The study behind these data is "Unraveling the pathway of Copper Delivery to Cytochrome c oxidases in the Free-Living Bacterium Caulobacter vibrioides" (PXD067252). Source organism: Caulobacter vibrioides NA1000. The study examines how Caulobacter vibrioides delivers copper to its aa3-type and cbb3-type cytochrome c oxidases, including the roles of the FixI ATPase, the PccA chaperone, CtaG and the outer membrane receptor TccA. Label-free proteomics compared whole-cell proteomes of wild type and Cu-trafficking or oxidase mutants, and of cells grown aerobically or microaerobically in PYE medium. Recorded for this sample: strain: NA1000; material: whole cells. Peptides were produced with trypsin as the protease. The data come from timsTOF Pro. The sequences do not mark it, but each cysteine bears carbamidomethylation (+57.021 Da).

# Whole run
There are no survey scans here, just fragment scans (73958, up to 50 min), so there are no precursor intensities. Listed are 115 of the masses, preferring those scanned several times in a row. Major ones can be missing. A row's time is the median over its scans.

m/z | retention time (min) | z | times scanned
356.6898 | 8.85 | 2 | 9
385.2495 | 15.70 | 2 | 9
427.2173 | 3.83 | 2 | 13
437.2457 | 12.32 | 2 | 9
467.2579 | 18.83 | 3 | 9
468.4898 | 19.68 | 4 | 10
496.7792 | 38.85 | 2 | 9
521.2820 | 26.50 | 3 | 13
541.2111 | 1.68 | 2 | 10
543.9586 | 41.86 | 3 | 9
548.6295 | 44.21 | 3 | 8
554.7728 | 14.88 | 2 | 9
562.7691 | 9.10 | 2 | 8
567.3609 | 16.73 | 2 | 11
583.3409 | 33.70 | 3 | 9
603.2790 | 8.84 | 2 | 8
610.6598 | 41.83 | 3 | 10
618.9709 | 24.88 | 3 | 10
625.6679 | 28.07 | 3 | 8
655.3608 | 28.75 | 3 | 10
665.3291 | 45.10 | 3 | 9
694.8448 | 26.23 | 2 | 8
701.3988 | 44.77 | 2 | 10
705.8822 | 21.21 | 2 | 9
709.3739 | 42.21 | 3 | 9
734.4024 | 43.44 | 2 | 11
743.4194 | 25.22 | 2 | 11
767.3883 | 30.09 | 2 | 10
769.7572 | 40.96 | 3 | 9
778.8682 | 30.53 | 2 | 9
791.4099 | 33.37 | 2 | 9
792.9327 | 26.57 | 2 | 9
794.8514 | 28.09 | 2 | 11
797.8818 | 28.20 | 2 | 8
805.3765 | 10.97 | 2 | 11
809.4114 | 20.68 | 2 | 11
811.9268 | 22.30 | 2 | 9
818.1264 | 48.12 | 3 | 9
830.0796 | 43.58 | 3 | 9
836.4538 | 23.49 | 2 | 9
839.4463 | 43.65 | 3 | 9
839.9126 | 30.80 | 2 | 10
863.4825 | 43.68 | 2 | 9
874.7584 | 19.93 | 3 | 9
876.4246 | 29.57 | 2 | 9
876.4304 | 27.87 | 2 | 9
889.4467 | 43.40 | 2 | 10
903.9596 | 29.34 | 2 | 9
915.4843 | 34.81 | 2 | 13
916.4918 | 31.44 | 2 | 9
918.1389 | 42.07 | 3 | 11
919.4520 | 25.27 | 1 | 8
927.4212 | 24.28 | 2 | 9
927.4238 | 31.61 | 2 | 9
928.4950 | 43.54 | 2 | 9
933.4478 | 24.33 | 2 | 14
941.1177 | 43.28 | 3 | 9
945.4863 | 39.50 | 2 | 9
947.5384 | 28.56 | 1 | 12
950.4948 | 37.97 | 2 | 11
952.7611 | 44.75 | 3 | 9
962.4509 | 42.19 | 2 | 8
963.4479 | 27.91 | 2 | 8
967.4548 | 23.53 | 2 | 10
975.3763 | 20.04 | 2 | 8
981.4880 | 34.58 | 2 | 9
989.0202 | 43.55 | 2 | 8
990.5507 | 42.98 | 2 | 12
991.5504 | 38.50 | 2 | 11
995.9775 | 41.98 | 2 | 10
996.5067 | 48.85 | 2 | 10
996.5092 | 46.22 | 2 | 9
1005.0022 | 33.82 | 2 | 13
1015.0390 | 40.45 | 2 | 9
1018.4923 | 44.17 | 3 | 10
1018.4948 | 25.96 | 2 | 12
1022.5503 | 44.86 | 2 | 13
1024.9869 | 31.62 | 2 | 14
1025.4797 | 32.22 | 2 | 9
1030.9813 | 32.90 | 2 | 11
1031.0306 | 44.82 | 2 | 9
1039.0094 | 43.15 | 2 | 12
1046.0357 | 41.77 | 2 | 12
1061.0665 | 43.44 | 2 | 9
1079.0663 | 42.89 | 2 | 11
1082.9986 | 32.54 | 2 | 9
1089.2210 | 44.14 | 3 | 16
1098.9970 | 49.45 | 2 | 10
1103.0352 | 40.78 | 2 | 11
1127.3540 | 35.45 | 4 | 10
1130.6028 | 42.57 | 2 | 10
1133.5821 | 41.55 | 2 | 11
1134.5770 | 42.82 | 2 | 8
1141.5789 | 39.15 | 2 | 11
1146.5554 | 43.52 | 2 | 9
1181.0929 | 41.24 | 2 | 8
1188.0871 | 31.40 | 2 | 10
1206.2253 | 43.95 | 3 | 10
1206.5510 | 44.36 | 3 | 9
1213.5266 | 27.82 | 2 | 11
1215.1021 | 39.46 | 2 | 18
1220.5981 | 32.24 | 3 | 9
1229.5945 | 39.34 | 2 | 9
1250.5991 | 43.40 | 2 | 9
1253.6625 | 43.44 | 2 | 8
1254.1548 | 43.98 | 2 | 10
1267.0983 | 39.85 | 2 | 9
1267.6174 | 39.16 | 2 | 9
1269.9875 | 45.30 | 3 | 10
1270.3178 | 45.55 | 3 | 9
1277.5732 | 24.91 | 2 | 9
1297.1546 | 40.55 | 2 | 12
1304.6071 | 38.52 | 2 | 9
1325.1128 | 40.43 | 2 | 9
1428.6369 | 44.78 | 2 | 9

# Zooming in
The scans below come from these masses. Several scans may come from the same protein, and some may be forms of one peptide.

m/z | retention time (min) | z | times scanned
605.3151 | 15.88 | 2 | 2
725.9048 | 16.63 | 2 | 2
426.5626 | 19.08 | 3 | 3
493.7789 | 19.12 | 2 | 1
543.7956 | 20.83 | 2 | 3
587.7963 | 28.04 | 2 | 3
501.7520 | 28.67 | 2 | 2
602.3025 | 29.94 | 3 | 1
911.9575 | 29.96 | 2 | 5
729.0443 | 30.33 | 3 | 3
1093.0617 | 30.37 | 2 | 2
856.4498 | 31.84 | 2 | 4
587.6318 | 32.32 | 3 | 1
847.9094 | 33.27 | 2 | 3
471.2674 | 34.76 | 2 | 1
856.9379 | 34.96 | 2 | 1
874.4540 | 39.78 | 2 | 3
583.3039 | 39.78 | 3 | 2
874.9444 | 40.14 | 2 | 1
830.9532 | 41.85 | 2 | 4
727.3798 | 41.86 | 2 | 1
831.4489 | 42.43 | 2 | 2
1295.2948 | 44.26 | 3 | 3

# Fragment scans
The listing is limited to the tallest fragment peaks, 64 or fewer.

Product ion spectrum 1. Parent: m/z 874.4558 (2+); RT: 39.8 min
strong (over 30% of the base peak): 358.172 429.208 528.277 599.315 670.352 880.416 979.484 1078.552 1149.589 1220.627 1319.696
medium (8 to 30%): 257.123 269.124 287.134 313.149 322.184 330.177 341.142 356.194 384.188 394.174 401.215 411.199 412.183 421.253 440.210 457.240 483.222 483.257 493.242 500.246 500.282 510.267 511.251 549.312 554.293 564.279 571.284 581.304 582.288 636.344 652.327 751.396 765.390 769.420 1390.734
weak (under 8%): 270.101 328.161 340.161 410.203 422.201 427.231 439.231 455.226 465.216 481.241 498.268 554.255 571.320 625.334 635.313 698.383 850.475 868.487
Best hit: ATNAAVAAVVDESQVFR
Probability: 99%
Protein: Glucose-6-phosphate 1-dehydrogenase (zwf, A0A0H3C940)
Assigned peaks: y8 979.484, y11 1220.627, y10 1149.589, y9 1078.552, b5 429.208, y7 880.416, b6 528.277, b4 358.172, b8 670.352, b7 599.315, y12 1319.696, b5-NH3 412.183, y6 765.390, b9 769.420, b6-NH3 511.251, b3 287.134, y5 636.344, b7-NH3 582.288, b6-H2O 510.267, b5-H2O 411.199, a5 401.215, y13 1390.734, b4-NH3 341.142, a6 500.282, b3-H2O 269.124, int(NAA) 257.123, a4 330.177, y2 322.184, y3 421.253, y4 549.312, int(NAAV) 356.194, b7-H2O 581.304, b4-H2O 340.161, b10 868.487, a7 571.320, b10-H2O 850.475, y8-H2O^2 481.241

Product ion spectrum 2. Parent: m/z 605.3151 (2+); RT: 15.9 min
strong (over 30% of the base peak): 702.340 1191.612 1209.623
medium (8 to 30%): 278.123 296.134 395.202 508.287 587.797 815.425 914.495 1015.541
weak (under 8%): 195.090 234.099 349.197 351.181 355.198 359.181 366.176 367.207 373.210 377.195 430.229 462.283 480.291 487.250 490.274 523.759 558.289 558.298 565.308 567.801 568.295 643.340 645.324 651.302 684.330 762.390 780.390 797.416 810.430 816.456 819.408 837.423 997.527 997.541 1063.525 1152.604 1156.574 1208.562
Best hit: GHTVIGSAGGPEK
Probability: 99%
Protein: NAD/NADH-dependent eicosanoid dehydrogenase (CCNA_02095, A0A0H3C864)
Assigned peaks: precursor 1209.623, y8 702.340, y11 1015.541, y9 815.425, y10 914.495, b3 296.134, b4 395.202, b5 508.287, b3-H2O 278.123, b4-H2O 377.195, y7 645.324, y5 487.250, y4 430.229, y6 558.289, y12-H2O^2 567.801, y11-H2O 997.527, b6 565.308, b5-H2O 490.274, y3 373.210, y12 1152.604, a5 480.291, y12-NH3^2 568.295, b10 837.423, y3-H2O 355.198, b9 780.390, b10-H2O 819.408, a4 367.207, b9-H2O 762.390, b12 1063.525, y8-H2O 684.330, y9-H2O 797.416, b2 195.090

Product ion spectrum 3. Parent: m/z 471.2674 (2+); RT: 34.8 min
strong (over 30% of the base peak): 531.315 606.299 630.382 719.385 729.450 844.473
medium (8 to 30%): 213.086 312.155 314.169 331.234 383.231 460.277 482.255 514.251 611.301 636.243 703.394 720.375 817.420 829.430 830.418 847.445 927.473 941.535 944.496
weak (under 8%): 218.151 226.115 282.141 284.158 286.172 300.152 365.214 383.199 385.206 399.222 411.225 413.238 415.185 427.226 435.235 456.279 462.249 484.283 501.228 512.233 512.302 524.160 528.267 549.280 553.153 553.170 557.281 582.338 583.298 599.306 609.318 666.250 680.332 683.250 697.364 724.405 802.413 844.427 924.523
Best hit: PDVVAELAK
Probability: 99%
Protein: NAD/NADH-dependent eicosanoid dehydrogenase (CCNA_02095, A0A0H3C864)
Assigned peaks: y8 844.473, y7 729.450, y5 531.315, y6 630.382, precursor 941.535, b3 312.155, int(DVV) 314.169, b2 213.086, b5 482.255, y4 460.277, b6 611.301, a4 383.231, y3 331.234, int(VVAE) 399.222, int(DVVA) 385.206, a3 284.158, int(VAEL) 413.238, b4 411.225, y2 218.151

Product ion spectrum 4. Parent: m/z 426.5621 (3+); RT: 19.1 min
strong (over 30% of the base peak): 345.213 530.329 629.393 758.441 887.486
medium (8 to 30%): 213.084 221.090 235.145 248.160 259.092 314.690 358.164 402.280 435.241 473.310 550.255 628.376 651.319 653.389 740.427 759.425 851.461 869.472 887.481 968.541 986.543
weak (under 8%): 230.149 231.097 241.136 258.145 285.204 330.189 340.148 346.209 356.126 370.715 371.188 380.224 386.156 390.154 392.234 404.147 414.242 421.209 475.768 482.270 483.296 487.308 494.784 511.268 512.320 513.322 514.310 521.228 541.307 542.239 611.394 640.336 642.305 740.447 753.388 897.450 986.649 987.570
Best hit: AGYVEEVGKPTK
Probability: 99%
Protein: Glucose-6-phosphate 1-dehydrogenase (zwf, A0A0H3C940)
Assigned peaks: y3 345.213, y5 530.329, y6 629.393, y7 758.441, y8-H2O^2 435.241, int(GY) 221.090, y9 986.543, y4 473.310, y8-H2O 869.472, y7-H2O 740.427, int(EE) 259.092, y8 887.481, y2 248.160, y9-H2O 968.541, y6-H2O 611.394, y5-H2O 512.320, int(EE-CO) 231.097, y7-H2O^2 370.715, y2-H2O 230.149

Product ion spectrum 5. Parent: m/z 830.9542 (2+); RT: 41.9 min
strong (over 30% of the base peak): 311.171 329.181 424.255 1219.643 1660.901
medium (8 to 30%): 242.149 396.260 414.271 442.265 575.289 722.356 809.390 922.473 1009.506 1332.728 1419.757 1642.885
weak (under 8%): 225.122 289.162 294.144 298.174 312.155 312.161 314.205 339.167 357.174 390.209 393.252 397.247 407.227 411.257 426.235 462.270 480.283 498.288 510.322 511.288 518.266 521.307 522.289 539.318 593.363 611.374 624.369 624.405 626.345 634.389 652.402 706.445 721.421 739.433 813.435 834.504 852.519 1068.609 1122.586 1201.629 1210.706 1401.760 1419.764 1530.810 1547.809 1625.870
Best hit: LQSLPLSLSFGQTGGR
Probability: 99%
Protein: Glucose-6-phosphate 1-dehydrogenase (zwf, A0A0H3C940)
Assigned peaks: y12 1219.643, precursor 1660.901, b3 329.181, b4-H2O 424.255, b3-H2O 311.171, y8 809.390, y10 1009.506, b4 442.265, b2 242.149, y9 922.473, y6 575.289, a4 414.271, y7 722.356, y14 1419.757, y13 1332.728, y4 390.209, y11 1122.586, b8-H2O 834.504, b7 739.433, b6 652.402, a6 624.405, b5 539.318, y15 1547.809, b6-H2O 634.389, y5 518.266, b7-H2O 721.421, b8 852.519, int(SLPL) 411.257, y12-H2O 1201.629, int(SLP) 298.174, b2-NH3 225.122, b3-NH3 312.155, int(PLSLS) 498.288, b5-H2O 521.307, y3 289.162, int(QSLP) 426.235, b10-H2O 1068.609, b5-NH3 522.289, int(LSL) 314.205

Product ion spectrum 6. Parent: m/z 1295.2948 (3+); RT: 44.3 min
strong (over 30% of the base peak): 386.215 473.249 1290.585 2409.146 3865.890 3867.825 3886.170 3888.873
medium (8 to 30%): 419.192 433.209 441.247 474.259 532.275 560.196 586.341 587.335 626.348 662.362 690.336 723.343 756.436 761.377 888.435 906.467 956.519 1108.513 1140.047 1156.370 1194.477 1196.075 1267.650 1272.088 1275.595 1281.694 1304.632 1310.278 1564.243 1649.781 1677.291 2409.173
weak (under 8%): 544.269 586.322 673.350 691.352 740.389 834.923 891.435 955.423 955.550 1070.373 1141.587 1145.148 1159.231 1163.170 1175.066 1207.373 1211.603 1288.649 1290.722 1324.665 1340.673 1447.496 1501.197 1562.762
Best hit: FIDGVSAAWEEASIEPAHYAAGTWGPQSAQGLISPGGR
Probability: 90%
Protein: Glucose-6-phosphate 1-dehydrogenase (zwf, A0A0H3C940)
Assigned peaks: y4 386.215, y5 473.249, b4 433.209, b21^2 1108.513, b5 532.275, y8 756.436, b8 761.377, b7 690.336, y26^2 1304.632, y13 1267.650, y24-NH3^2 1196.075, b32^2 1649.781, y17^2 834.923, y6 586.322, y10 955.550

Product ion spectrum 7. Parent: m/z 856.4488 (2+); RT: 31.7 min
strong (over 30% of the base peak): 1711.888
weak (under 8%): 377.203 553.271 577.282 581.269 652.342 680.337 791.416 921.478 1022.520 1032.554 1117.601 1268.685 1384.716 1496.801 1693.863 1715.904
Best hit: NTIDHVQITIAETEK
Probability: 99%
Protein: Glucose-6-phosphate 1-dehydrogenase (zwf, A0A0H3C940)
Assigned peaks: precursor 1711.888, b6 680.337, b5 581.269, y11 1268.685, y9 1032.554, y5 577.282, b9 1022.520, y13 1496.801, y3 377.203, b8 921.478, b10-H2O 1117.601, a6 652.342, a5 553.271, y7 791.416

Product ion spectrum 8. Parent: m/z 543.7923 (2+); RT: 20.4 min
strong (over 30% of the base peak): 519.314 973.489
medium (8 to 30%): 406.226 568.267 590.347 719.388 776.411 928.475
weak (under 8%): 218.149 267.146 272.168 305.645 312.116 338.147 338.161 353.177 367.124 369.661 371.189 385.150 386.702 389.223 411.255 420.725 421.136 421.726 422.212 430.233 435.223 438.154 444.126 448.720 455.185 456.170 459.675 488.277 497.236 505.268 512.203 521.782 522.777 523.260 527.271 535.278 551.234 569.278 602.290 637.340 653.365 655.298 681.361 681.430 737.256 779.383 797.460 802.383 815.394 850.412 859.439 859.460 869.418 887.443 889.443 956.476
Best hit: INT(-h2o)GEAISTAK
Probability: 90%
Protein: Flagellin FljJ (fljJ, P02969)
Assigned peaks: y10 973.489, y5 519.314, y6 590.347, y4 406.226, y8 776.411, b6 568.267, y7 719.388, precursor-NH3^2 535.278, y9^2 430.233, y10-NH3 956.476, y2 218.149, int(GEAI) 371.189, b5 497.236, y9 859.460, b7 681.361

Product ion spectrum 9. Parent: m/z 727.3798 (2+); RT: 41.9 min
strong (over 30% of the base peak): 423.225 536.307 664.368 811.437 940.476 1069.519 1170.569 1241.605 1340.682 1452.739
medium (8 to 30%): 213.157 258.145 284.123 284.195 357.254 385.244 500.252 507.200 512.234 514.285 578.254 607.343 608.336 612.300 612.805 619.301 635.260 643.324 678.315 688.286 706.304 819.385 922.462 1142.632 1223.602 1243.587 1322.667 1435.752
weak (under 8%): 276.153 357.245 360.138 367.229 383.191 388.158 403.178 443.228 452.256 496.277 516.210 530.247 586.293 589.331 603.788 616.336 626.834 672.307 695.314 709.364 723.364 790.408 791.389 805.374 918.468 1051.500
Best hit: IVATEEFGALFEK
Probability: 99%
Protein: Major facilitator superfamily transporter (CCNA_01852, A0A0H3CAG5)
Assigned peaks: y11 1241.605, y6 664.368, y9 1069.519, y10 1170.569, y7 811.437, y8 940.476, y12 1340.682, y3 423.225, y4 536.307, y11-NH3^2 612.805, y11-H2O 1223.602, b2 213.157, b4 385.244, b3 284.195, y11-H2O^2 612.300, y12-H2O 1322.667, y8-H2O 922.462, y5 607.343, b5 514.285, y2-H2O 258.145, b6 643.324, y2 276.153, b7 790.408, b5-H2O 496.277, b4-H2O 367.229, b9 918.468, y9-H2O 1051.500, y5-H2O 589.331, int(TEE) 360.138

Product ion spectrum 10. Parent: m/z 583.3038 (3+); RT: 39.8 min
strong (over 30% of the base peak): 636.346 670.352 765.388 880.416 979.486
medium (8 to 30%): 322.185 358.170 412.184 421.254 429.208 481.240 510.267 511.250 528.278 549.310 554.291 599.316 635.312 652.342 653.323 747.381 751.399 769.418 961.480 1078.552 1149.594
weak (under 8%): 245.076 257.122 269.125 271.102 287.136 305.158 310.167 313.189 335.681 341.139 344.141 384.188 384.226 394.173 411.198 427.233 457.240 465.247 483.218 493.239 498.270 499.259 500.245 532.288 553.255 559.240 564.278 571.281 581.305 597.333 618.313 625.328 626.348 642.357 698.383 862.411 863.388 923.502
Same neutral mass as scan 1, in a different charge state and at about the same time. Recurring here: that scan's y3, y4, y5, y6, y7, y8, y9 and y10.
Best hit: ATNAAVAAVVDESQVFR
Probability: 99%
Protein: Glucose-6-phosphate 1-dehydrogenase (zwf, A0A0H3C940)
Assigned peaks: y7 880.416, y5 636.346, y6 765.388, y8 979.486, b8 670.352, b7 599.316, y8-H2O^2 481.240, y2 322.185, y3 421.254, b6 528.278, b5 429.208, b9 769.418, y4 549.310, b8-NH3 653.323, b9-H2O 751.399, b6-H2O 510.267, b4 358.170, b8-H2O 652.342, y9 1078.552, y6-H2O 747.381, b6-NH3 511.250, b5-NH3 412.184, y8-H2O 961.480, y10 1149.594, int(AAVA) 313.189, b3 287.136, b7-H2O 581.305, b3-H2O 269.125, y7-NH3 863.388, int(DE) 245.076, int(NAA) 257.122, y4-NH3 532.288, a8 642.357, y7-H2O 862.411, y2-NH3 305.158, y5-NH3^2 310.167, b5-H2O 411.198, b4-NH3 341.139

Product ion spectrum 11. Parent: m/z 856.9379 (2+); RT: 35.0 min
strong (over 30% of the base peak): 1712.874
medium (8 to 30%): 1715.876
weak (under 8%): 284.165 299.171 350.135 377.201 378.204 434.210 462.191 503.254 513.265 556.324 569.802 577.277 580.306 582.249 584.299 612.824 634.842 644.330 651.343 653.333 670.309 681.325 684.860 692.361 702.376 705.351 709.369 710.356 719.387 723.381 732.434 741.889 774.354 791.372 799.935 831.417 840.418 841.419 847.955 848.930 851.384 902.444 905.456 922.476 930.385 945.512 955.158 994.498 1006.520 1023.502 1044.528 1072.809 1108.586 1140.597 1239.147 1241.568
Compared with scan 7, this peptide measures about 0.98 Da heavier. Shared peaks include that scan's y3 and y5. Shifted by that mass: that scan's b5 to 582.249, b6 to 681.325, b8 to 922.476, b9 to 1023.502.
Best hit: N(deam)TIDHVQITIAETEK
Probability: 80%
Could also be: other, 20%
Protein: Glucose-6-phosphate 1-dehydrogenase (zwf, A0A0H3C940), if the peptide is right
Assigned peaks: b9-H2O^2 503.254, y11^2 634.842, b13-H2O^2 710.356, b5 582.249, y12^2 692.361, b6 681.325, b7-H2O 791.372, y3 377.201, y5 577.277, b9 1023.502, b8 922.476

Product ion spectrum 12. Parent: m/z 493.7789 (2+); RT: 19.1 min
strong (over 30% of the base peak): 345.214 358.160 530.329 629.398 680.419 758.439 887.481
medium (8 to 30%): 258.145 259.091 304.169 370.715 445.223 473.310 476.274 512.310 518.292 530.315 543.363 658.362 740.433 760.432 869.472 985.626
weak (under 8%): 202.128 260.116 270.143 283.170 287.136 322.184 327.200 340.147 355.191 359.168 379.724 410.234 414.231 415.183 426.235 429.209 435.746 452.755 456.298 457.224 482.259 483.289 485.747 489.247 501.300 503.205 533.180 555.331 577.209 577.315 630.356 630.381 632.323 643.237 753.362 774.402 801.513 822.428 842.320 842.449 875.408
Against scan 4, this peptide measures about 291.12 Da lighter. Recurring here: scan 4's y3, y4, y5, y6, y7 and y8.
Best hit: VEEVGKPTK
Probability: 99%
Protein: Glucose-6-phosphate 1-dehydrogenase (zwf, A0A0H3C940)
Assigned peaks: y7 758.439, y5 530.329, y8 887.481, y6 629.398, y3 345.214, b3 358.160, y7-H2O 740.433, y4 473.310, int(EE) 259.091, y7-H2O^2 370.715, y8-H2O 869.472, int(EEVG) 415.183, b3-H2O 340.147, b8-H2O 822.428, y7^2 379.724, b4 457.224, y3-H2O 327.200

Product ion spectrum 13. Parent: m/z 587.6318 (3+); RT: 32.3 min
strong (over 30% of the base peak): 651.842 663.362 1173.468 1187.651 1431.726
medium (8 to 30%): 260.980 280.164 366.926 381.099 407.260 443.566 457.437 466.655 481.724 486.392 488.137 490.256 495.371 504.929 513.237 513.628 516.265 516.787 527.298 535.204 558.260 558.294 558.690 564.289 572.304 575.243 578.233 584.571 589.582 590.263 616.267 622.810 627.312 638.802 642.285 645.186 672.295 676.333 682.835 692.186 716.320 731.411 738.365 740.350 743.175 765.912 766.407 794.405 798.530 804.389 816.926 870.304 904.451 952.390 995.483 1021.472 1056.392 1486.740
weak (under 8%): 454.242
Best hit: ETVEDGVDRAPNAFLK
Probability: 90%
Protein: NAD/NADH-dependent eicosanoid dehydrogenase (CCNA_02095, A0A0H3C864)
Assigned peaks: y13 1431.726, y12^2 651.842, y11 1187.651, y3 407.260, y14^2 M+1 766.407, y14^2 765.912, b12^2 642.285

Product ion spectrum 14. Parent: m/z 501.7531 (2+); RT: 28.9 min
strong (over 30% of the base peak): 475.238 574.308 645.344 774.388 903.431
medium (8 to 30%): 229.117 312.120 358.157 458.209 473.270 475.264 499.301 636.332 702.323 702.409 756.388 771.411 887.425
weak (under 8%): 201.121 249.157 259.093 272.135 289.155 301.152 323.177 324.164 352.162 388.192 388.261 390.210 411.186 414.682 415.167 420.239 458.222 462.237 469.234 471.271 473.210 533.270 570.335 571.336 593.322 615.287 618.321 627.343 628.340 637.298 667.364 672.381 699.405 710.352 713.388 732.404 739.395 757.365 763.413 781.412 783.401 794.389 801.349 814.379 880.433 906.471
Best hit: VEEAVWNR
Probability: 99%
Protein: Glucose-6-phosphate 1-dehydrogenase (zwf, A0A0H3C940)
Assigned peaks: y6 774.388, y3 475.238, y7 903.431, y5 645.344, y4 574.308, b3 358.157, b2 229.117, y3-NH3 458.209, y2-NH3 272.135, b4-H2O 411.186, y6-NH3 757.365, y5^2 323.177, a2 201.121, int(EE) 259.093

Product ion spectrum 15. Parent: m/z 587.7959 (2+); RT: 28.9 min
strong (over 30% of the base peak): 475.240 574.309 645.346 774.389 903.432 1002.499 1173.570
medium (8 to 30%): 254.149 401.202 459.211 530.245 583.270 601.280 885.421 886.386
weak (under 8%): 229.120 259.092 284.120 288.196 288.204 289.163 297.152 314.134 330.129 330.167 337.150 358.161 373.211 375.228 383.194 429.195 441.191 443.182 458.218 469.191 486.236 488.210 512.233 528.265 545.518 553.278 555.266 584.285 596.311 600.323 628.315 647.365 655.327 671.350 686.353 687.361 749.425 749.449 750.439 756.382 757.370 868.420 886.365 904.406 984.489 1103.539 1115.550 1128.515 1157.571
Compared with scan 14, this peptide measures about 172.09 Da heavier. Recurring here: scan 14's y3, y4, y5, y6 and y7. Moved by the same mass: scan 14's b2 to 401.202 (b4 here), b3 to 530.245 (b5 here).
Best hit: ATVEEAVWNR
Probability: 99%
Protein: Glucose-6-phosphate 1-dehydrogenase (zwf, A0A0H3C940)
Assigned peaks: y7 903.432, y6 774.389, y5 645.346, y3 475.240, y4 574.309, y8 1002.499, b3-H2O 254.149, int(TVEE) 459.211, b5 530.245, b6-H2O 583.270, b4 401.202, y7-H2O 885.421, b6 601.280, int(VEEA) 429.195, int(VE) 229.120, b5-H2O 512.233, y6-H2O 756.382, y2 289.163, b4-H2O 383.194, int(EE) 259.092, int(TVE) 330.167, int(EEA) 330.129, a4 373.211, y3-NH3 458.218, int(VEE) 358.161, y9 1103.539, y5-NH3 628.315, int(EAVW) 486.236, b8-H2O 868.420, y8-H2O 984.489

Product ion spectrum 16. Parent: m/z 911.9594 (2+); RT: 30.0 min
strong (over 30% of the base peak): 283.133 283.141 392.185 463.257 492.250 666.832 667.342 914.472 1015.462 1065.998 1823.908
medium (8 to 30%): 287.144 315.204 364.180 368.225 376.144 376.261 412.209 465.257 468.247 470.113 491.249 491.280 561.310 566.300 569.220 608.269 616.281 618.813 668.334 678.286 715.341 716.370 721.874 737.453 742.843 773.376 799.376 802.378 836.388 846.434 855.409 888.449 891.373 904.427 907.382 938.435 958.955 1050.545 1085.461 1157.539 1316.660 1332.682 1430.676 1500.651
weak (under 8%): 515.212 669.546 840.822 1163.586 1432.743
Best hit: LDYVPANITSEEDTKK
Probability: 90%
Protein: Glucose-6-phosphate 1-dehydrogenase (zwf, A0A0H3C940)
Assigned peaks: b3 392.185, a4 463.257, y12^2 666.832, int(PAN) 283.141, y13^2 716.370, a3 364.180, y12 1332.682, y4 491.280, b7 773.376, y15^2 855.409, b4 491.249, y9 1050.545, y3 376.261, y7 836.388

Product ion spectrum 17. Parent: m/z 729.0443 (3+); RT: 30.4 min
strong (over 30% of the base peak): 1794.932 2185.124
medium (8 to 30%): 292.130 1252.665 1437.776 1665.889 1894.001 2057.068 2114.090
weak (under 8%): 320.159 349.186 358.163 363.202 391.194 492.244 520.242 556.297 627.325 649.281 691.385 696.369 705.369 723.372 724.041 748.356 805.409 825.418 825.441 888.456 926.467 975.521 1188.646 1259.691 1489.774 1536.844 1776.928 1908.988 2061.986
Relative to scan 4, this peptide measures about 907.45 Da heavier. Moved by the same mass: scan 4's y3 to 1252.665 (y11 here), y5 to 1437.776 (y13 here), y6 to 1536.844 (y14 here), y7 to 1665.889 (y15 here), y8 to 1794.932 (y16 here).
Best hit: AGYVEEVGKPTKTETFVAMK
Probability: 99%
Protein: Glucose-6-phosphate 1-dehydrogenase (zwf, A0A0H3C940)
Assigned peaks: precursor 2185.124, y16 1794.932, y17 1894.001, y18 2057.068, y15 1665.889, y19 2114.090, y13 1437.776, b3 292.130, y11 1252.665, y14 1536.844, a4 363.202, b6 649.281, y16-H2O 1776.928, y8 926.467, b7 748.356, b4 391.194, precursor-NH3^3 723.372, y6 696.369, y3 349.186, int(GYV) 320.159, y19^3 705.369, b14 1489.774, y7 825.418, b5 520.242, a5 492.244, int(VEE) 358.163

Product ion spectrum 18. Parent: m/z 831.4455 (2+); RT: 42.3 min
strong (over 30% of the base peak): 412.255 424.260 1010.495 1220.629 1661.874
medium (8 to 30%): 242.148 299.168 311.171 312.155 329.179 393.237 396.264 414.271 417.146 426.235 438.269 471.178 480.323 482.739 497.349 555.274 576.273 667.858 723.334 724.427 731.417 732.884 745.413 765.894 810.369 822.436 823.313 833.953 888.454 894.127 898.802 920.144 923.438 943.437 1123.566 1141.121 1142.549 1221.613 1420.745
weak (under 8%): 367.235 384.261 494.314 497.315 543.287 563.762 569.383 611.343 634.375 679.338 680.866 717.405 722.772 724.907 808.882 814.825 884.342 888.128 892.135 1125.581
Compared with scan 5, this peptide measures about 0.98 Da heavier. The peaks in common include scan 5's b2 and b3. Moved by the same mass: that scan's y6 to 576.273, y7 to 723.334, y8 to 810.369, y9 to 923.438, y10 to 1010.495.
Best hit: LQSLPLSLSFGQ(deam)TGGR
Probability: 90%
Protein: Glucose-6-phosphate 1-dehydrogenase (zwf, A0A0H3C940)
Assigned peaks: y12 1220.629, b4-H2O 424.260, precursor 1661.874, y10 1010.495, y6 576.273, precursor-H2O^2 822.436, b3-H2O 311.171, y8 810.369, b3 329.179, y14 1420.745, b2 242.148, y9 923.438, y11 1123.566, y7 723.334, int(QSLP) 426.235, y15-H2O^2 765.894, b3-NH3 312.155

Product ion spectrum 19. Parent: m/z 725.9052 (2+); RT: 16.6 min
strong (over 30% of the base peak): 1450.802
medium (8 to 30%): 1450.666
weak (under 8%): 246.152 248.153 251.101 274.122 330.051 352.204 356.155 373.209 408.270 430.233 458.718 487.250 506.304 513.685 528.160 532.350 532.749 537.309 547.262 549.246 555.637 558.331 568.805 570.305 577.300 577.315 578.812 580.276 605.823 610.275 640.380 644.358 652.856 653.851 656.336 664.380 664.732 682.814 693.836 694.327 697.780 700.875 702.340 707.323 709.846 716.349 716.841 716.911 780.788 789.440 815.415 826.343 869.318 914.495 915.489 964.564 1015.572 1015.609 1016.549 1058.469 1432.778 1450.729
Compared with scan 2, this peptide measures about 241.18 Da heavier. Recurring here: that scan's y3, y4, y5, y8, y9 and y10. Shifted by that mass: that scan's b3 to 537.309 (b5 here).
Best hit: LKGHTVIGSAGGPEK
Probability: 90%
Protein: NAD/NADH-dependent eicosanoid dehydrogenase (CCNA_02095, A0A0H3C864)
Assigned peaks: precursor 1450.802, y8 702.340, b5 537.309, y9 815.415, precursor-H2O^2 716.911, y5 487.250, y3 373.209, b14^2 652.856, y4 430.233, y10 914.495, b10 964.564

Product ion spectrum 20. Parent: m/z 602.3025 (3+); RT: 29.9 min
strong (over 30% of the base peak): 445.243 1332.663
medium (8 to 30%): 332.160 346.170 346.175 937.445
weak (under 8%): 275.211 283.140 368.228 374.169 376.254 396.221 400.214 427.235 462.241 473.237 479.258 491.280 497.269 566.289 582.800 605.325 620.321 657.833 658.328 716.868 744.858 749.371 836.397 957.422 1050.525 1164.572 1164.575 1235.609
Relative to scan 16, this peptide measures about 18.02 Da lighter. The peaks in common include scan 16's y3, y4, y7, y9 and y12. Shifted by that mass: scan 16's b3 to 374.169, b4 to 473.237.
Best hit: LD(-h2o)YVPANITSEEDTKK
Probability: 85%
Could also be: other, 15%
Protein: Glucose-6-phosphate 1-dehydrogenase (zwf, A0A0H3C940)
Assigned peaks: y12 1332.663, a4 445.243, a3 346.175, y8 937.445, b4 473.237, int(PAN) 283.140, y11 1235.609, y7 836.397, y9 1050.525, y12-NH3^2 658.328, b3 374.169, y3 376.254, y12-H2O^2 657.833, int(PANIT) 497.269, y5 620.321, y6 749.371, y10 1164.575, int(PANI) 396.221, y2 275.211, y4 491.280

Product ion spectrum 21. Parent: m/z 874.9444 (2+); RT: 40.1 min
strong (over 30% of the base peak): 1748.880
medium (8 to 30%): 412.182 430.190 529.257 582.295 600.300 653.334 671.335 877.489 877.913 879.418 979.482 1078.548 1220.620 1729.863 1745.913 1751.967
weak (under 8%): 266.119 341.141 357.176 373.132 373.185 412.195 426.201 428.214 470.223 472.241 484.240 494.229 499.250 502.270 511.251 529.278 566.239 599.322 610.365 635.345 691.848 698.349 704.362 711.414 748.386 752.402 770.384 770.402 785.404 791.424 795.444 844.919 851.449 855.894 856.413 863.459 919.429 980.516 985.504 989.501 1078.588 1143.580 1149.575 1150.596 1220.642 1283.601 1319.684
Relative to scan 1, the neutral mass is about 0.98 Da heavier. Recurring here: scan 1's y8, y9, y10, y11 and y12. Shifted by that mass: that scan's b5 to 430.190, b6 to 529.257, b7 to 600.300, b8 to 671.335, b9 to 770.402.
Best hit: ATN(deam)AAVAAVVDESQVFR
Probability: 85%
Could also be: other, 15%
Protein: Glucose-6-phosphate 1-dehydrogenase (zwf, A0A0H3C940)
Assigned peaks: precursor 1748.880, b6 529.257, y8 979.482, y11 1220.620, y9 1078.548, b7 600.300, b8 671.335, b5 430.190, b7-H2O 582.295, b5-H2O 412.182, b8-H2O 653.334, b6-H2O 511.251, b9 770.402, y10 1149.575, b4-H2O 341.141, b10-H2O 851.449, b9-H2O 752.402, y12 1319.684, int(N(deam)AAV) 357.176

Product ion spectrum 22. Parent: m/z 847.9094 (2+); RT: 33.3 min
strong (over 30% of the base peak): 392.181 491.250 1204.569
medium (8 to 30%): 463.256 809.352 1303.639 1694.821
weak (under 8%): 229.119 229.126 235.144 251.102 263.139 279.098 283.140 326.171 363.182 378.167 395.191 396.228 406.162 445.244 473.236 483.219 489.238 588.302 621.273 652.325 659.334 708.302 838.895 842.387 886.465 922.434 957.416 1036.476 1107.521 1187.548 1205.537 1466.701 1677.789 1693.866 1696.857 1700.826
Against scan 16, the neutral mass is about 128.10 Da lighter. Shared peaks include scan 16's b3 and b4. Moved by the same mass, divided by the ion's charge: scan 16's y4 to 363.182 (y3 here), y7 to 708.302 (y6 here), y9 to 922.434 (y8 here), y12 to 1204.569 (y11 here), y13^2 to 652.325 (y12^2 here).
Best hit: LDYVPANITSEEDTK
Probability: 99%
Protein: Glucose-6-phosphate 1-dehydrogenase (zwf, A0A0H3C940)
Assigned peaks: y11 1204.569, b3 392.181, b4 491.250, a4 463.256, precursor 1694.821, y12 1303.639, y7 809.352, y6 708.302, y9 1036.476, y12^2 652.325, b8 886.465, int(DYV) 378.167, int(YV-CO) 235.144, y10 1107.521, y3 363.182, y8 922.434, int(DY) 279.098, y11-NH3 1187.548, int(DY-CO) 251.102, int(PAN) 283.140, y5 621.273, b2 229.119, b5 588.302, y13 1466.701, precursor-H2O^2 838.895, b4-H2O 473.236, int(YV) 263.139, b6 659.334

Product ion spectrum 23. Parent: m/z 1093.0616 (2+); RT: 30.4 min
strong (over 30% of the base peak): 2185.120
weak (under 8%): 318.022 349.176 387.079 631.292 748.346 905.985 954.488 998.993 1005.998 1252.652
Best hit: AGYVEEVGKPTKTETFVAMK
Probability: 60%
Could also be: other, 40%
Protein: Glucose-6-phosphate 1-dehydrogenase (zwf, A0A0H3C940), if the peptide is right
Assigned peaks: precursor 2185.120, b7 748.346, b18^2 954.488, y11 1252.652

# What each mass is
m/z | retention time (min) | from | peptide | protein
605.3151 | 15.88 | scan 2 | GHTVIGSAGGPEK | NAD/NADH-dependent eicosanoid dehydrogenase (A0A0H3C864)
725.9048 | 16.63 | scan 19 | LKGHTVIGSAGGPEK | NAD/NADH-dependent eicosanoid dehydrogenase (A0A0H3C864)
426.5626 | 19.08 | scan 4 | AGYVEEVGKPTK | zwf
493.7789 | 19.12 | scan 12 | VEEVGKPTK | zwf
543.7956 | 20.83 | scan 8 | INT(-h2o)GEAISTAK | fljJ
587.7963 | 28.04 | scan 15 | ATVEEAVWNR | zwf
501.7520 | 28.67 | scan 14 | VEEAVWNR | zwf
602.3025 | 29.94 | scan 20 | LD(-h2o)YVPANITSEEDTKK | zwf
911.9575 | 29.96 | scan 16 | LDYVPANITSEEDTKK | zwf
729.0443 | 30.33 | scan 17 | AGYVEEVGKPTKTETFVAMK | zwf
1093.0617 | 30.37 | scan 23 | AGYVEEVGKPTKTETFVAMK (uncertain) | zwf, if the peptide is right
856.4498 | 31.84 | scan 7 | NTIDHVQITIAETEK | zwf
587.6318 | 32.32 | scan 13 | ETVEDGVDRAPNAFLK | NAD/NADH-dependent eicosanoid dehydrogenase (A0A0H3C864)
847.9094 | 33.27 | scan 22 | LDYVPANITSEEDTK | zwf
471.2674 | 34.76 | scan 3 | PDVVAELAK | NAD/NADH-dependent eicosanoid dehydrogenase (A0A0H3C864)
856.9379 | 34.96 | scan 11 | N(deam)TIDHVQITIAETEK (uncertain) | zwf, if the peptide is right
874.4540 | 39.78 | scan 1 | ATNAAVAAVVDESQVFR | zwf
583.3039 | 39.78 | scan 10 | ATNAAVAAVVDESQVFR | zwf
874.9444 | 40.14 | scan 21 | ATN(deam)AAVAAVVDESQVFR | zwf
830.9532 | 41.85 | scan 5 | LQSLPLSLSFGQTGGR | zwf
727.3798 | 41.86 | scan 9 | IVATEEFGALFEK | Major facilitator superfamily transporter (A0A0H3CAG5)
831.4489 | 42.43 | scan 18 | LQSLPLSLSFGQ(deam)TGGR | zwf
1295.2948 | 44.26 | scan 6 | FIDGVSAAWEEASIEPAHYAAGTWGPQSAQGLISPGGR | zwf

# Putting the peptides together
- Scans 1, 4, 5, 6, 7, 10, 12, 14, 15, 16, 17, 18, 20, 21 and 22: 11 peptides of Glucose-6-phosphate 1-dehydrogenase (zwf, A0A0H3C940). These scans cover residues 73-82, 87-102, 158-174, 204-218, 299-318, 399-414 and 446-483 of its 487 residues. Scans 11 and 23 may belong here too.
- Scans 2, 3, 13 and 19: 4 peptides of NAD/NADH-dependent eicosanoid dehydrogenase (CCNA_02095, A0A0H3C864). These scans cover residues 176-190, 209-217 and 311-326 of its 341 residues.